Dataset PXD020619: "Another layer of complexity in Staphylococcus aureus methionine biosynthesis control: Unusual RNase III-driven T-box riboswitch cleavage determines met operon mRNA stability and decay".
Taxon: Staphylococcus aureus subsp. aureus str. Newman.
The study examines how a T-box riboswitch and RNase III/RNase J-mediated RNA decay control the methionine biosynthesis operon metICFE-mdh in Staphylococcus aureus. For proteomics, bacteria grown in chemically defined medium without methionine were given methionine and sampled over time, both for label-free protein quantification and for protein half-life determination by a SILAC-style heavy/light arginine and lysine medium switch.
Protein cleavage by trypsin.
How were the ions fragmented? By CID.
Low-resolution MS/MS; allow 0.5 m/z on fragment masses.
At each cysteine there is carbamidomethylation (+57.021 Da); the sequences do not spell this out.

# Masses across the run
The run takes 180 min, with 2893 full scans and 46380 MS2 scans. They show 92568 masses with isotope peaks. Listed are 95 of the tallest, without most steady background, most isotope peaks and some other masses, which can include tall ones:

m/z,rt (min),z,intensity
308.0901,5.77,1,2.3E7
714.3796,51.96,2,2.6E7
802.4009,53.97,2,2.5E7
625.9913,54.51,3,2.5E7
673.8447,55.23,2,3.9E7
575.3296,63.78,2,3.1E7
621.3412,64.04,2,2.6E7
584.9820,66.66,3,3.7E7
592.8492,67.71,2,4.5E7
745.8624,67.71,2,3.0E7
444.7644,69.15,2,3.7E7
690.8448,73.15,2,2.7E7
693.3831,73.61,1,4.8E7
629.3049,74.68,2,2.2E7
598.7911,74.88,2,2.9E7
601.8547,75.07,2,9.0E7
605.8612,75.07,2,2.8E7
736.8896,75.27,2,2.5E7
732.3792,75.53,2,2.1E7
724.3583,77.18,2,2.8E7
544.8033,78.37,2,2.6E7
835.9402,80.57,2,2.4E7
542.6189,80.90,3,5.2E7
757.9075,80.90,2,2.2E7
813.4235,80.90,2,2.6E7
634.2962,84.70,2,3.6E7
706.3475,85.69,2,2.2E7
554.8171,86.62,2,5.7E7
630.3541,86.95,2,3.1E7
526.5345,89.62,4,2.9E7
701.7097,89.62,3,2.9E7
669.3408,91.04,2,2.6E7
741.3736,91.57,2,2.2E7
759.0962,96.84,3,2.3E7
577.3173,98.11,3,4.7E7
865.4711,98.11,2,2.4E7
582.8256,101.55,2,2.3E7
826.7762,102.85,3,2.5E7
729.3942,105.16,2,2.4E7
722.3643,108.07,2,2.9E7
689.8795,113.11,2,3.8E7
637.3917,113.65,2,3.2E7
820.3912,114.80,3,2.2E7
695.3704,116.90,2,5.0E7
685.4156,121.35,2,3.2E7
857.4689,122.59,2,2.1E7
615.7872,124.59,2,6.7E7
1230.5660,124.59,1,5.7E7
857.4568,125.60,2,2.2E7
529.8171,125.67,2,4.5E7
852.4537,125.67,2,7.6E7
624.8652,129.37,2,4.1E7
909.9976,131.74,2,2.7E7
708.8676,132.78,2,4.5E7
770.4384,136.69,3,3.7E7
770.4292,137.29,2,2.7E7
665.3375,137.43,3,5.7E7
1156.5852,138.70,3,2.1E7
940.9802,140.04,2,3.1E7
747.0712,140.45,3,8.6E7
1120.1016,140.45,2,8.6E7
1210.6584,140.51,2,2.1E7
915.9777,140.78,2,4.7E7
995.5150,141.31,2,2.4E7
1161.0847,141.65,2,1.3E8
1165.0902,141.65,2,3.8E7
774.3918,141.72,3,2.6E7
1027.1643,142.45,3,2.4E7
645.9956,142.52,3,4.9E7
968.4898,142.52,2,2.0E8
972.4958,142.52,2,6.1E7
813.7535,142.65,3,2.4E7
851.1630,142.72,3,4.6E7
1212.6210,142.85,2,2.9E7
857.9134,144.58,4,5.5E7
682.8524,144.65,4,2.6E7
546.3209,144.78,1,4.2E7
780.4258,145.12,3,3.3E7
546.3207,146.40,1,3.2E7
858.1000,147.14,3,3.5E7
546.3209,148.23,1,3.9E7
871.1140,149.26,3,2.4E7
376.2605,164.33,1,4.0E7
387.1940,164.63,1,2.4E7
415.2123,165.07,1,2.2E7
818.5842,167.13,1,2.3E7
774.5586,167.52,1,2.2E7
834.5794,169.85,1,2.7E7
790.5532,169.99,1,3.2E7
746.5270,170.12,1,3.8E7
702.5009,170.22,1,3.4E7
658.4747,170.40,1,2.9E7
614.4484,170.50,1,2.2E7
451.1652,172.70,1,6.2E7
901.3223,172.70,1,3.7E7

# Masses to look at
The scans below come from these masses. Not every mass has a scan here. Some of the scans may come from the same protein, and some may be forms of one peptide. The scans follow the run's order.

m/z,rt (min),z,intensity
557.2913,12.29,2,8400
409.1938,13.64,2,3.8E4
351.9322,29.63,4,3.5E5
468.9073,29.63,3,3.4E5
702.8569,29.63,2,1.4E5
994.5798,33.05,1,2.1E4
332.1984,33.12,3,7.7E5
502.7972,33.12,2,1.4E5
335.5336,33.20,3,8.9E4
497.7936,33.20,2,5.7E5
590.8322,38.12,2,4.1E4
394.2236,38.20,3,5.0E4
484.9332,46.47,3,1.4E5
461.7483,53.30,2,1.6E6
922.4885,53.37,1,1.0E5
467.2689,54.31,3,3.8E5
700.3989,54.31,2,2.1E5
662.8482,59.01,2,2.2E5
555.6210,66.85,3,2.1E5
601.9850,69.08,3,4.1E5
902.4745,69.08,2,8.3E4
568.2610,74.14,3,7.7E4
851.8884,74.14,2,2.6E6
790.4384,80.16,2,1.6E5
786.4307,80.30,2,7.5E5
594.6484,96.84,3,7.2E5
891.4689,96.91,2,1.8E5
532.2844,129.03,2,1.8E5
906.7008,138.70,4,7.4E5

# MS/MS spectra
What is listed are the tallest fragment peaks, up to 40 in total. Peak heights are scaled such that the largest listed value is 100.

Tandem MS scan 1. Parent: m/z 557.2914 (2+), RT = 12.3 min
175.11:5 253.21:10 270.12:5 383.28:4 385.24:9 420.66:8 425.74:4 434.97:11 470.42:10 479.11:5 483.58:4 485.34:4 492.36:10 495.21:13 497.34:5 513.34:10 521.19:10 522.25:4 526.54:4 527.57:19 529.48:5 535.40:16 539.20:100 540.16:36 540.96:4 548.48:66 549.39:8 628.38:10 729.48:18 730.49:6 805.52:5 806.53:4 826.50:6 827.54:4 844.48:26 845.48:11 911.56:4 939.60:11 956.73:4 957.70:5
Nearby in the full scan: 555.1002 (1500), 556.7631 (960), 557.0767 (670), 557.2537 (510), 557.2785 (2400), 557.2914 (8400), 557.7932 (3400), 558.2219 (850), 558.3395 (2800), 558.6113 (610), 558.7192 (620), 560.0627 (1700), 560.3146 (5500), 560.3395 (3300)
Potential peptides:
1) IRDTASSHAR	99%
From: ATP-dependent 6-phosphofructokinase (pfkA, A6QHN3)
What each peak is: 175.11 y1, 253.21 b2-NH3, 383.28 y3, 385.24 b3, 434.97 b8++, 470.42 y4, 529.48 a5, 539.20 b5-H2O or y5-H2O, 548.48 p-H2O++, 628.38 y6, 729.48 y7, 730.49 y7 13C, 826.50 y8-H2O, 844.48 y8, 845.48 y8 13C, 911.56 a9, 939.60 b9

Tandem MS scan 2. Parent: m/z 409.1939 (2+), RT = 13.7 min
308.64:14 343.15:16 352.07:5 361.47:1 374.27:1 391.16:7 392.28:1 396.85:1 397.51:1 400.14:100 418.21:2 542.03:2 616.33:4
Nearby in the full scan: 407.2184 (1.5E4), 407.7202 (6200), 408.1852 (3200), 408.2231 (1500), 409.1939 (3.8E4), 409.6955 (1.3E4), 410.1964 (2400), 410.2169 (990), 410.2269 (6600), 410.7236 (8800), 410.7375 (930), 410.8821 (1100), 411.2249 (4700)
Potential peptides:
1) GGSPTGADR	99%
From: ATP-dependent 6-phosphofructokinase (pfkA, A6QHN3)
What each peak is: 308.64 y6++, 343.15 y3-H2O or y7-H2O++, 352.07 y7++, 616.33 y6

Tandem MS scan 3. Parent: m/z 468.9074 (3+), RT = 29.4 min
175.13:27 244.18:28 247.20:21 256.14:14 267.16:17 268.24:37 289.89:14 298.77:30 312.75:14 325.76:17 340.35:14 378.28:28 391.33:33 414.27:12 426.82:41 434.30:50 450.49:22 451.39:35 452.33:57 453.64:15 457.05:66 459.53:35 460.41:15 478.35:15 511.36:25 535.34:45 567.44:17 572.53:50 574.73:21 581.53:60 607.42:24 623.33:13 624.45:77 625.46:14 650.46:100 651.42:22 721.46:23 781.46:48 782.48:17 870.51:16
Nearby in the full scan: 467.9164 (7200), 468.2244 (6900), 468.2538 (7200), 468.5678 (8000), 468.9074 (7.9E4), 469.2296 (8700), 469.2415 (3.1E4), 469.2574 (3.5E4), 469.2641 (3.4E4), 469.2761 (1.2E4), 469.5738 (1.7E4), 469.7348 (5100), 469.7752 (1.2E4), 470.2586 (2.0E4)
Potential peptides:
1) QREPLMDGPHPK	99%
From: DUF2188 domain-containing protein (NWMN_2406, A0A0H3KIU5)
What each peak is: 244.18 y2, 256.14 b4++, 267.16 b2-H2O, 268.24 y5++ or b2-NH3, 312.75 b5++, 325.76 y6++, 378.28 b6++, 391.33 y7++, 414.27 b3, 478.35 y4, 511.36 b4, 535.34 y5, 572.53 b10-H2O++, 581.53 b10++, 607.42 b5-NH3, 624.45 b5, 625.46 b5 13C, 650.46 y6, 651.42 y6 13C, 781.46 y7, 782.48 y7 13C, 870.51 b7

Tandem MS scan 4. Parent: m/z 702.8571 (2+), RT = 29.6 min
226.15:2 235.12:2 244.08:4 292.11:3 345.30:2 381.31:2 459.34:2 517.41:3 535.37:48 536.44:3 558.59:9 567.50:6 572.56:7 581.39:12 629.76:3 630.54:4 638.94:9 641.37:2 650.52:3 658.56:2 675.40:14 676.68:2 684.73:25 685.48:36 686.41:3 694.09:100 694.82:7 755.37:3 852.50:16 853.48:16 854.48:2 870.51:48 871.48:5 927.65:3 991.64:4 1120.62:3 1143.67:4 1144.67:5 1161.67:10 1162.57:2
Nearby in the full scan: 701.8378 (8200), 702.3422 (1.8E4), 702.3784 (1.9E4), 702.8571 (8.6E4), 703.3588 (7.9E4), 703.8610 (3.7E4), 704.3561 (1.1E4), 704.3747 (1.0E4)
The same neutral mass as scan 3, at another charge and at about the same time. The peaks in common include that scan's b7, b10++, y2, y5 and y6.
Potential peptides:
1) QREPLMDGPHPK	99%
From: DUF2188 domain-containing protein (NWMN_2406, A0A0H3KIU5)
What each peak is: 226.15 y2-H2O, 244.08 y2, 381.31 y3, 517.41 y5-H2O, 535.37 y5, 536.44 y5 13C, 581.39 b10++, 638.94 y11++, 650.52 y6, 694.09 p-H2O++, 755.37 b6, 852.50 b7-H2O, 853.48 b7-NH3, 854.48 b7-NH3 13C, 870.51 b7, 871.48 b7 13C, 927.65 b8, 991.64 y9, 1120.62 y10, 1143.67 b10-H2O, 1144.67 b10-NH3, 1161.67 b10, 1162.57 b10 13C

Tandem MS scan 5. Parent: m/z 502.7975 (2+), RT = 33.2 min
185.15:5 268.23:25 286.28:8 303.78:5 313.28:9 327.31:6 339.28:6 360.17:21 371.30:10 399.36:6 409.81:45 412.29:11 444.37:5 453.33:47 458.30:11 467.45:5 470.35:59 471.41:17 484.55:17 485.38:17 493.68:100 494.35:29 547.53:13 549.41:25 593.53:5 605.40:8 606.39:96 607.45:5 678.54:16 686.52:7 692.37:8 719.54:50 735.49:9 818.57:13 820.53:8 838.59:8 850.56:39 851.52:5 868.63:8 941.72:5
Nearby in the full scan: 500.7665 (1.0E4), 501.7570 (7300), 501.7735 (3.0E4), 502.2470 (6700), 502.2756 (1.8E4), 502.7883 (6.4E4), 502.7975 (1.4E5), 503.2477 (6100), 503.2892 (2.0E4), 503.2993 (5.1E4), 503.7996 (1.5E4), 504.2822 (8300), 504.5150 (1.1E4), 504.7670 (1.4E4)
Potential peptides:
1) VSVLGHVQR(+10.01)	99%
From: ATP-dependent 6-phosphofructokinase (pfkA, A6QHN3)
What each peak is: 185.15 y1, 268.23 b3-H2O, 286.28 b3, 303.78 y5++, 313.28 y2, 360.17 y6++, 371.30 a4, 399.36 b4, 409.81 y7++, 412.29 y3, 444.37 y8-H2O++, 453.33 y8++, 493.68 p-H2O++, 549.41 y4, 593.53 b6, 606.39 y5, 607.45 y5 13C, 692.37 b7, 719.54 y6, 818.57 y7, 820.53 b8

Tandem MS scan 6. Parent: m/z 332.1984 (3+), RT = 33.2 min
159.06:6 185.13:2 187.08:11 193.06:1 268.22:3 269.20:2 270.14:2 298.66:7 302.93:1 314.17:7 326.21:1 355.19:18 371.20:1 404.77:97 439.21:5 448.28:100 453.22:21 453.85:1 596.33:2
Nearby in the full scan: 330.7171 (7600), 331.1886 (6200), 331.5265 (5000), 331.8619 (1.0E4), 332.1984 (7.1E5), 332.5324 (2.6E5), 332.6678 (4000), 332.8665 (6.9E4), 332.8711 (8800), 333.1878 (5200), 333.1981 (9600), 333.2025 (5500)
Against scan 5, the neutral mass is about 10.01 Da lighter. Shifted by that mass, divided by the ion's charge: that scan's y5 to 596.33, y5++ to 298.66, y6++ to 355.19, y7++ to 404.77, y8++ to 448.28.
Potential peptides:
1) VSVLGHVQR	99%
From: ATP-dependent 6-phosphofructokinase (pfkA, A6QHN3)
What each peak is: 159.06 a2, 187.08 b2, 268.22 b3-H2O, 298.66 y5++, 355.19 y6++, 404.77 y7++, 439.21 y8-H2O++, 448.28 y8++, 596.33 y5

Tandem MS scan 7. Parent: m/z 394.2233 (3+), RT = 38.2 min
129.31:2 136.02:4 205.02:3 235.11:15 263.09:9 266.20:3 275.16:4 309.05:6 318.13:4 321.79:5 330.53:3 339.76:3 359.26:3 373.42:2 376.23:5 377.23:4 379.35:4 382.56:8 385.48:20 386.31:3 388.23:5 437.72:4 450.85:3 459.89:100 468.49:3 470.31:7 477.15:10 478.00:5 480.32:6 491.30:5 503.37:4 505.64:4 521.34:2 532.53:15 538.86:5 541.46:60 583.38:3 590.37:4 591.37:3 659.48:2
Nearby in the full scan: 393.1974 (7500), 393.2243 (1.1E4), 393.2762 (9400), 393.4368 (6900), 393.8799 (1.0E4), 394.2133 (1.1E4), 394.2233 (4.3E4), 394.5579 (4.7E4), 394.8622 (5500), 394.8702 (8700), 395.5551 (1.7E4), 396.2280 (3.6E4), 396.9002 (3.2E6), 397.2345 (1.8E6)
Potential peptides:
1) VYSQISIDKK	99%
From: Dephospho-CoA kinase (coaE, P63830)
What each peak is: 136.02 Y immonium, 235.11 a2, 263.09 b2, 275.16 y2, 459.89 y8++, 503.37 y4, 532.53 y9-H2O++, 541.46 y9++, 590.37 y5

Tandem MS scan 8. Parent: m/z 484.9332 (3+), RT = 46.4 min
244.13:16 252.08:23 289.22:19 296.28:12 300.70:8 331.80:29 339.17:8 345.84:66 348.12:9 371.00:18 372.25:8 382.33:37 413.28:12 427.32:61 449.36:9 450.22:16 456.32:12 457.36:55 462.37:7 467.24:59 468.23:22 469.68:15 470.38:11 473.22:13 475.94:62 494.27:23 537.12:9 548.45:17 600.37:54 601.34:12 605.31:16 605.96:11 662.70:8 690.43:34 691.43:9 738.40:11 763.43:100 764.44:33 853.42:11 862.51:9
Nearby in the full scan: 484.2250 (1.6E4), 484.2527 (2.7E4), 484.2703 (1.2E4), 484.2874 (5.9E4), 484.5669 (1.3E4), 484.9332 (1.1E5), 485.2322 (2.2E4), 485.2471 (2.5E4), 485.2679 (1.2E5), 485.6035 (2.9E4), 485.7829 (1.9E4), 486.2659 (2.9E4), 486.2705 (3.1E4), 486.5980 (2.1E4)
Potential peptides:
1) KHDIPVYINEPK	99%
From: Phosphoribosylglycinamide formyltransferase (purN, P65897)
What each peak is: 244.13 y2 or y4++, 296.28 b5++, 300.70 y5++, 345.84 b6++, 382.33 y6++, 427.32 b7++, 494.27 b4, 537.12 y9++, 600.37 y5, 601.34 y5 13C, 605.31 b10++, 662.70 y11++, 690.43 b6, 691.43 b6 13C, 763.43 y6, 764.44 y6 13C, 853.42 b7, 862.51 y7

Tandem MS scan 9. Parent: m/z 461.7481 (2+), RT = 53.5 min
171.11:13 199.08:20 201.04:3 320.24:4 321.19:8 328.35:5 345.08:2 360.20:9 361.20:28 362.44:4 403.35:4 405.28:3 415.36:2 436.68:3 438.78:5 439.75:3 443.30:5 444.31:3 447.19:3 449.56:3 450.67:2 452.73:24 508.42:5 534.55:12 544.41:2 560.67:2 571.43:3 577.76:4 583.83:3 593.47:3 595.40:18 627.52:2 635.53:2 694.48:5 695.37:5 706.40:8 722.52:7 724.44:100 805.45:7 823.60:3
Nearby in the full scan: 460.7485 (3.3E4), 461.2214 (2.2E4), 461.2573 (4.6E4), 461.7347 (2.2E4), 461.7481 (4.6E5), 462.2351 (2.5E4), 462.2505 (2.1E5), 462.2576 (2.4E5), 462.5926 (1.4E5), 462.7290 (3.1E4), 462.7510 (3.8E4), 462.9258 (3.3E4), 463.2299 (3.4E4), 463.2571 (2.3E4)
Potential peptides:
1) VVESFKDV	99%
From: DUF2188 domain-containing protein (NWMN_2406, A0A0H3KIU5)
What each peak is: 171.11 a2, 199.08 b2, 328.35 b3, 361.20 y3, 415.36 b4, 452.73 p-H2O++, 508.42 y4, 544.41 b5-H2O, 595.40 y5, 706.40 y6-H2O, 724.44 y6, 823.60 y7

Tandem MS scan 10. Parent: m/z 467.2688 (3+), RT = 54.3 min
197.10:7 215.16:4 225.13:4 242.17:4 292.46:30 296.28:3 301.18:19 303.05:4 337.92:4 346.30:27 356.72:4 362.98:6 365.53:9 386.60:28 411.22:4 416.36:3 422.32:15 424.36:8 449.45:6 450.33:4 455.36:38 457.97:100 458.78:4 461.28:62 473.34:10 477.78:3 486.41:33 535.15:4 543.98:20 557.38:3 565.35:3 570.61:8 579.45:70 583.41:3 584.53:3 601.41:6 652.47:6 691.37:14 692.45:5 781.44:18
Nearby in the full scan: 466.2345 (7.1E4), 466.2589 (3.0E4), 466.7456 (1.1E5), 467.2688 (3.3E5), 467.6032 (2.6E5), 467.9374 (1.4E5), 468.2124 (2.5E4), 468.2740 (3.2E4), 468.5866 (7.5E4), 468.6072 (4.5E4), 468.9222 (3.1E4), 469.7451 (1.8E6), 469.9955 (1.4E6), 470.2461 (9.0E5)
Potential peptides:
1) EIADKIEQGIKR	99%
From: ATP-dependent 6-phosphofructokinase (pfkA, A6QHN3)
What each peak is: 225.13 b2-H2O, 301.18 y5++, 365.53 y6++, 386.60 y10+++, 411.22 b4-H2O, 416.36 y3, 422.32 y7++, 424.36 y11+++, 455.36 y4-H2O or b8-H2O++, 461.28 p-H2O+++, 473.34 y4, 486.41 y8++, 543.98 y9++, 557.38 b5, 570.61 y10-H2O++, 579.45 y10++, 583.41 y5-H2O, 601.41 y5, 781.44 b7-H2O

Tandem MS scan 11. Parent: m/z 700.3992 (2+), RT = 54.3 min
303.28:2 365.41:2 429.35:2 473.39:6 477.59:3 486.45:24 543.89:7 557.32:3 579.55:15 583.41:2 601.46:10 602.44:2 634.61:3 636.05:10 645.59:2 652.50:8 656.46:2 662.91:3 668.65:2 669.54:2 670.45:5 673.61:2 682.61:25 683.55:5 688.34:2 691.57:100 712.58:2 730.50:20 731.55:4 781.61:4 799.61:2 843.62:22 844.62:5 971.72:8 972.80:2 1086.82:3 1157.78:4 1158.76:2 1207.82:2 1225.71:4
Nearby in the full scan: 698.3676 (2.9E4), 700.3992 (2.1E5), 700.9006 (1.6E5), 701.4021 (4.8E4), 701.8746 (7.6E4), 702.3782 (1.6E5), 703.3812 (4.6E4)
Same neutral mass as scan 10, in a different charge state and at about the same time. Recurring here: that scan's b5, y4, y5, y8++, y9++ and y10++.
Potential peptides:
1) EIADKIEQGIKR	99%
From: ATP-dependent 6-phosphofructokinase (pfkA, A6QHN3)
What each peak is: 303.28 y2, 429.35 b4, 473.39 y4, 486.45 y8++, 543.89 y9++, 557.32 b5, 579.55 y10++, 583.41 y5-H2O, 601.46 y5, 602.44 y5 13C, 636.05 y11++, 652.50 b6-H2O, 670.45 b6, 691.57 p-H2O++, 730.50 y6, 731.55 y6 13C, 781.61 b7-H2O, 843.62 y7, 844.62 y7 13C, 971.72 y8, 972.80 y8 13C, 1086.82 y9, 1157.78 y10, 1158.76 y10 13C, 1207.82 b11-H2O, 1225.71 b11

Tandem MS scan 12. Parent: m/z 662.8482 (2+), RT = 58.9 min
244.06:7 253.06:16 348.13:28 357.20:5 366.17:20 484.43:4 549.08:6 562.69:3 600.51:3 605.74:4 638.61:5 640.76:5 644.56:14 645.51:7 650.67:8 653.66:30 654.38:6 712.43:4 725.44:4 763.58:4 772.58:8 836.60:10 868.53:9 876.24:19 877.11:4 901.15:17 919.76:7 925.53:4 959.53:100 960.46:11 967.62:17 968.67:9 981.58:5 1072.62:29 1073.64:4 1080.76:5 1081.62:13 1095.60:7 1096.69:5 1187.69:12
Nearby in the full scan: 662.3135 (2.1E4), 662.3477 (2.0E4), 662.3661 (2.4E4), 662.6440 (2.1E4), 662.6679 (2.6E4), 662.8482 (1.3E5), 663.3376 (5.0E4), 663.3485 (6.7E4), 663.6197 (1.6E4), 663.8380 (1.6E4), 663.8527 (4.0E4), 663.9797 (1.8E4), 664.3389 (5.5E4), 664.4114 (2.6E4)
Potential peptides:
1) HDIPVYINEPK	99%
From: Phosphoribosylglycinamide formyltransferase (purN, P65897)
What each peak is: 244.06 y2, 253.06 b2, 348.13 b3-H2O, 366.17 b3, 653.66 p-H2O++, 725.44 b6, 959.53 y8, 960.46 y8 13C, 1072.62 y9, 1073.64 y9 13C, 1081.62 b9, 1187.69 y10

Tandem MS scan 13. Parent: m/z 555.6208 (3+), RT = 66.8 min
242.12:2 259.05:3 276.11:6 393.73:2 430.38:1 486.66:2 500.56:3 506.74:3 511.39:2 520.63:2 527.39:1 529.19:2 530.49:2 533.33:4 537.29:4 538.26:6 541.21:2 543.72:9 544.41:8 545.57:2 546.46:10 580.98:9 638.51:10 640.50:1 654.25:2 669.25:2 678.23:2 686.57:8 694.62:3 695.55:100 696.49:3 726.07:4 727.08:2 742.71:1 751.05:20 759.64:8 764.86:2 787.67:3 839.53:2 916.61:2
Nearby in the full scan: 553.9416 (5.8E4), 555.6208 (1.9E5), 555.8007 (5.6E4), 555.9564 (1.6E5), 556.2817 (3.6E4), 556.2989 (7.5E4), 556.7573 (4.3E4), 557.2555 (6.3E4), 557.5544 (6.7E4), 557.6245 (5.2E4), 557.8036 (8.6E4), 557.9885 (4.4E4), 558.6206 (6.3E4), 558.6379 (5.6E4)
Potential peptides:
1) FQNDTSGELKDAVLK	99%
From: Probable CtpA-like serine protease (SAV1420, Q99U67)
What each peak is: 259.05 b2-NH3, 276.11 b2, 506.74 y14+++, 530.49 y10++, 580.98 y11++, 638.51 y12++, 695.55 y13++, 751.05 b14-H2O++ or y14-NH3++

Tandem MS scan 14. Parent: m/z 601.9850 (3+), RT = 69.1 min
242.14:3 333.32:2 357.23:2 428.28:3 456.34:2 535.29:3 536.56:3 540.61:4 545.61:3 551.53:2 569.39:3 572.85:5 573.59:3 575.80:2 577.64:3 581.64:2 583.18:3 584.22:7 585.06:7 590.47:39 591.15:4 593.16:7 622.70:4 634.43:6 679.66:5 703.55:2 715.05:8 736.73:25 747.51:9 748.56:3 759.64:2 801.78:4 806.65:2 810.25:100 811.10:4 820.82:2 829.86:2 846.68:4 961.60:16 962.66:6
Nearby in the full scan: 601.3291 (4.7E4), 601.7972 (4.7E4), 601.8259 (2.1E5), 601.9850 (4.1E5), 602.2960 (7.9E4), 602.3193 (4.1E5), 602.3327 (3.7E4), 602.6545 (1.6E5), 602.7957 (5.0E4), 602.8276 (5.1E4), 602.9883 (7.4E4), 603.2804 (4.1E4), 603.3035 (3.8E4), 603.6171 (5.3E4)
Potential peptides:
1) GQFNNVDNVIISKPMK	99%
From: Anthranilate/para-aminobenzoate synthase component I (pabB, A0A0H3K7H3)
What each peak is: 333.32 b3, 357.23 y3-H2O, 572.85 y10++, 590.47 y5, 679.66 y12++, 715.05 b13++, 736.73 y13++, 747.51 a7, 810.25 y14++

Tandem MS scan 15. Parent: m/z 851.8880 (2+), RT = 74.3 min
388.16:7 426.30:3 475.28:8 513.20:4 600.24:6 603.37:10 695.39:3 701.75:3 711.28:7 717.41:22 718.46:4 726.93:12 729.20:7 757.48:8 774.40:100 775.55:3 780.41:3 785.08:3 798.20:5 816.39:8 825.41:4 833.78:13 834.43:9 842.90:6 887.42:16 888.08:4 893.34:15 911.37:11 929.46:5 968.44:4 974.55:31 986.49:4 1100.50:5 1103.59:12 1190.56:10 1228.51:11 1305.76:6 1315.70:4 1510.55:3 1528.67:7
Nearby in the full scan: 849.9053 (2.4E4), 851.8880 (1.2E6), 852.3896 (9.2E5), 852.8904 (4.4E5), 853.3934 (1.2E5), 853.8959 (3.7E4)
Potential peptides:
1) SYFDSESIGNQSGGVR	99%
From: DUF2188 domain-containing protein (NWMN_2406, A0A0H3KIU5)
What each peak is: 388.16 y4, 475.28 y5, 513.20 b4, 600.24 b5, 603.37 y6, 711.28 b6-H2O, 717.41 y7, 718.46 y7 13C, 726.93 y14++, 729.20 b6, 774.40 y8, 775.55 y8 13C, 798.20 b7-H2O, 816.39 b7, 842.90 p-H2O++, 887.42 y9, 911.37 b8-H2O, 929.46 b8, 968.44 b9-H2O, 974.55 y10, 986.49 b9, 1100.50 b10, 1103.59 y11, 1190.56 y12, 1228.51 b11, 1305.76 y13, 1315.70 b12, 1510.55 b15-H2O, 1528.67 b15

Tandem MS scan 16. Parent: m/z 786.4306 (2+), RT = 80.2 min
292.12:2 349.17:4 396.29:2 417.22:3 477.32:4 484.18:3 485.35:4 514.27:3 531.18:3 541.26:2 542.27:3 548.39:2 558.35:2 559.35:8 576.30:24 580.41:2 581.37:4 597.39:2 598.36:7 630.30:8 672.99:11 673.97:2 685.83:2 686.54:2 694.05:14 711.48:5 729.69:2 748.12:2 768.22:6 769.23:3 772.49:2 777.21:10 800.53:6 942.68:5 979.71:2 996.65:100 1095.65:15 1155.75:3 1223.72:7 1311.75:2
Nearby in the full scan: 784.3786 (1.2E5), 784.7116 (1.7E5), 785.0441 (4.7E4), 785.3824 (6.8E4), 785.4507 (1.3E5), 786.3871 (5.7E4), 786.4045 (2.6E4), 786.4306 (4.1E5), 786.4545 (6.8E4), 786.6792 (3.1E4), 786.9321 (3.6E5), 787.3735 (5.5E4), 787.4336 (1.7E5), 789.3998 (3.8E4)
Potential peptides:
1) NAYQVPVGINVGVNK	99%
From: Dihydroorotate dehydrogenase (quinone) (pyrD, A0A0H3KAP8)
What each peak is: 349.17 b3, 417.22 y4, 477.32 b4, 558.35 b5-H2O, 559.35 b5-NH3, 576.30 b5, 630.30 y6, 694.05 y13++, 772.49 b7, 777.21 p-H2O++, 800.53 y8, 942.68 b9, 979.71 y10-NH3, 996.65 y10, 1095.65 y11, 1155.75 b11, 1223.72 y12, 1311.75 b13

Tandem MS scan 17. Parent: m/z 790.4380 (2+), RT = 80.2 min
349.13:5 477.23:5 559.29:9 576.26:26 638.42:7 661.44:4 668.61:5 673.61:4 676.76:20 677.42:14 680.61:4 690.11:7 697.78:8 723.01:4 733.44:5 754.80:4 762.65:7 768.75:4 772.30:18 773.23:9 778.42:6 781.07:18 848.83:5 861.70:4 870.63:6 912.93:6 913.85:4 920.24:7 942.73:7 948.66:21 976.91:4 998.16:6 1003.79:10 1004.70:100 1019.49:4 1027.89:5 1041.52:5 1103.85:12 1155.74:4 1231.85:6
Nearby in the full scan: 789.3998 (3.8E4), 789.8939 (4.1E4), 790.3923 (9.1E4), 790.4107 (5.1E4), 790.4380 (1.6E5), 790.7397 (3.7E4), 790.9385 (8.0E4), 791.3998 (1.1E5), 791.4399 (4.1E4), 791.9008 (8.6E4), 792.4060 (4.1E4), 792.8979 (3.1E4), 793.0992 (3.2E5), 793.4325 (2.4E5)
Against scan 16, the neutral mass is about 8.01 Da heavier. The peaks in common include that scan's b3, b4, b5, b7, b9 and b11. Shifted by that mass: scan 16's y6 to 638.42, y10 to 1004.70, y11 to 1103.85, y12 to 1231.85.
Potential peptides:
1) NAYQVPVGINVGVNK(+8.01)	99%
From: Dihydroorotate dehydrogenase (quinone) (pyrD, A0A0H3KAP8)
What each peak is: 349.13 b3, 477.23 b4, 559.29 b5-NH3, 576.26 b5, 638.42 y6, 772.30 b7, 773.23 b7 13C, 942.73 b9, 1004.70 y10, 1103.85 y11, 1155.74 b11, 1231.85 y12

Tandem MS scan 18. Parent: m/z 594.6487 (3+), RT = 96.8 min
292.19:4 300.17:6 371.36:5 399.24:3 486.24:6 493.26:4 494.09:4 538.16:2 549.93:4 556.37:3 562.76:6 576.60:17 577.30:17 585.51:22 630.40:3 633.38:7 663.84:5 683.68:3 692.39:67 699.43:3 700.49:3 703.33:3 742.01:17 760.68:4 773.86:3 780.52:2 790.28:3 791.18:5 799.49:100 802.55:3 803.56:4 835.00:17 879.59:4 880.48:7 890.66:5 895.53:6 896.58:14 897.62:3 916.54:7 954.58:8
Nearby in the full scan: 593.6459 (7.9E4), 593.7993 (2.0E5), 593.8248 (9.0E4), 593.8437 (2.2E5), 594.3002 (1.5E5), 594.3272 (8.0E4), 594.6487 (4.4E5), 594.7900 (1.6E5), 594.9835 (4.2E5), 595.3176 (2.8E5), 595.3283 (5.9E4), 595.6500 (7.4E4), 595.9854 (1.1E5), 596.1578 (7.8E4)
Potential peptides:
1) LADVGEVIHFAQAQQR	99%
From: Anthranilate/para-aminobenzoate synthase component I (pabB, A0A0H3K7H3)
What each peak is: 300.17 b3, 493.26 y8++, 549.93 y9++, 577.30 b11++, 585.51 b6, 630.40 y5, 663.84 y11++, 692.39 y12++, 742.01 y13++, 799.49 y14++, 835.00 y15++

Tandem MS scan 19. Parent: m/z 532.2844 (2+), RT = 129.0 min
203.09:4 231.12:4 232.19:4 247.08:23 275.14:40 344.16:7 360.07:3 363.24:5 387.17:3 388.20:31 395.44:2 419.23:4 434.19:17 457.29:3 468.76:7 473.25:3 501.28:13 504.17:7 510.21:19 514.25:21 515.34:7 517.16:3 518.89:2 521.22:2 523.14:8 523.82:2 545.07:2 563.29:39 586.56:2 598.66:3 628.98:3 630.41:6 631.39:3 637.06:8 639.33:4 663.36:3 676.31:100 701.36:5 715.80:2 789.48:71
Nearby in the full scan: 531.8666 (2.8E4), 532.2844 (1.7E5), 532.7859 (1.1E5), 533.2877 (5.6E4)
Potential peptides:
1) (+26.02)-TFIIEAMGR	85%
From: ATP-dependent 6-phosphofructokinase (pfkA, A6QHN3)
What each peak is: 247.08 a2, 275.14 b2, 363.24 y3, 388.20 b3, 434.19 y4, 468.76 y8++, 501.28 b4, 563.29 y5, 630.41 b5, 631.39 b5 13C, 676.31 y6, 701.36 b6, 789.48 y7

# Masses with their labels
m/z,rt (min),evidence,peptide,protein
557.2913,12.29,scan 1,IRDTASSHAR,pfkA
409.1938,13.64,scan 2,GGSPTGADR,pfkA
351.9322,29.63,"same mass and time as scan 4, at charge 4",QREPLMDGPHPK,DUF2188 domain-containing protein (A0A0H3KIU5)
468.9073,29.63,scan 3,QREPLMDGPHPK,DUF2188 domain-containing protein (A0A0H3KIU5)
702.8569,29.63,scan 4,QREPLMDGPHPK,DUF2188 domain-containing protein (A0A0H3KIU5)
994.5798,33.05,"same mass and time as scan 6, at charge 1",VSVLGHVQR,pfkA
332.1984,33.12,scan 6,VSVLGHVQR,pfkA
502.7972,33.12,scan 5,VSVLGHVQR(+10.01),pfkA
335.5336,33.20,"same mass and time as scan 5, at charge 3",VSVLGHVQR(+10.01),pfkA
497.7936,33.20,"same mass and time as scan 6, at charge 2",VSVLGHVQR,pfkA
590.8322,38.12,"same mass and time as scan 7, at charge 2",VYSQISIDKK,coaE
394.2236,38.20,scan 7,VYSQISIDKK,coaE
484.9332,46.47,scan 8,KHDIPVYINEPK,purN
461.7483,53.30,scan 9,VVESFKDV,DUF2188 domain-containing protein (A0A0H3KIU5)
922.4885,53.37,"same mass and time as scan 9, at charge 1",VVESFKDV,DUF2188 domain-containing protein (A0A0H3KIU5)
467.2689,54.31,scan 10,EIADKIEQGIKR,pfkA
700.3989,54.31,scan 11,EIADKIEQGIKR,pfkA
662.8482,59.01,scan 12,HDIPVYINEPK,purN
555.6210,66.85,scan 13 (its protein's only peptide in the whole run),FQNDTSGELKDAVLK,SAV1420 (rests on one peptide)
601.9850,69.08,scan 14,GQFNNVDNVIISKPMK,pabB
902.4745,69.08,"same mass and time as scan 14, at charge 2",GQFNNVDNVIISKPMK,pabB
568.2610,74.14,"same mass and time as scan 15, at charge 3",SYFDSESIGNQSGGVR,DUF2188 domain-containing protein (A0A0H3KIU5)
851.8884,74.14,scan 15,SYFDSESIGNQSGGVR,DUF2188 domain-containing protein (A0A0H3KIU5)
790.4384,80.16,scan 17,NAYQVPVGINVGVNK(+8.01),pyrD
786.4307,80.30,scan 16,NAYQVPVGINVGVNK,pyrD
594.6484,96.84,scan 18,LADVGEVIHFAQAQQR,pabB
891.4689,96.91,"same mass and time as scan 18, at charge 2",LADVGEVIHFAQAQQR,pabB
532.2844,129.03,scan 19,(+26.02)-TFIIEAMGR,pfkA
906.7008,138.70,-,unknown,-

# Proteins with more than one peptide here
- Scans 1, 2, 5, 6, 10, 11 and 19: 5 peptides of ATP-dependent 6-phosphofructokinase (pfkA, A6QHN3). These scans cover residues 155-173, 202-213 and 246-263 of its 322 residues.
- Scans 3, 4, 9 and 15: 3 peptides of DUF2188 domain-containing protein (NWMN_2406, A0A0H3KIU5). These scans cover residues 127-162 of its 162 residues.
- Scans 8 and 12: 2 peptides of Phosphoribosylglycinamide formyltransferase (purN, P65897). These scans cover residues 50-61 of its 188 residues.
- Scans 14 and 18: 2 peptides of Anthranilate/para-aminobenzoate synthase component I (pabB, A0A0H3K7H3). These scans cover residues 35-50 and 190-205 of its 383 residues.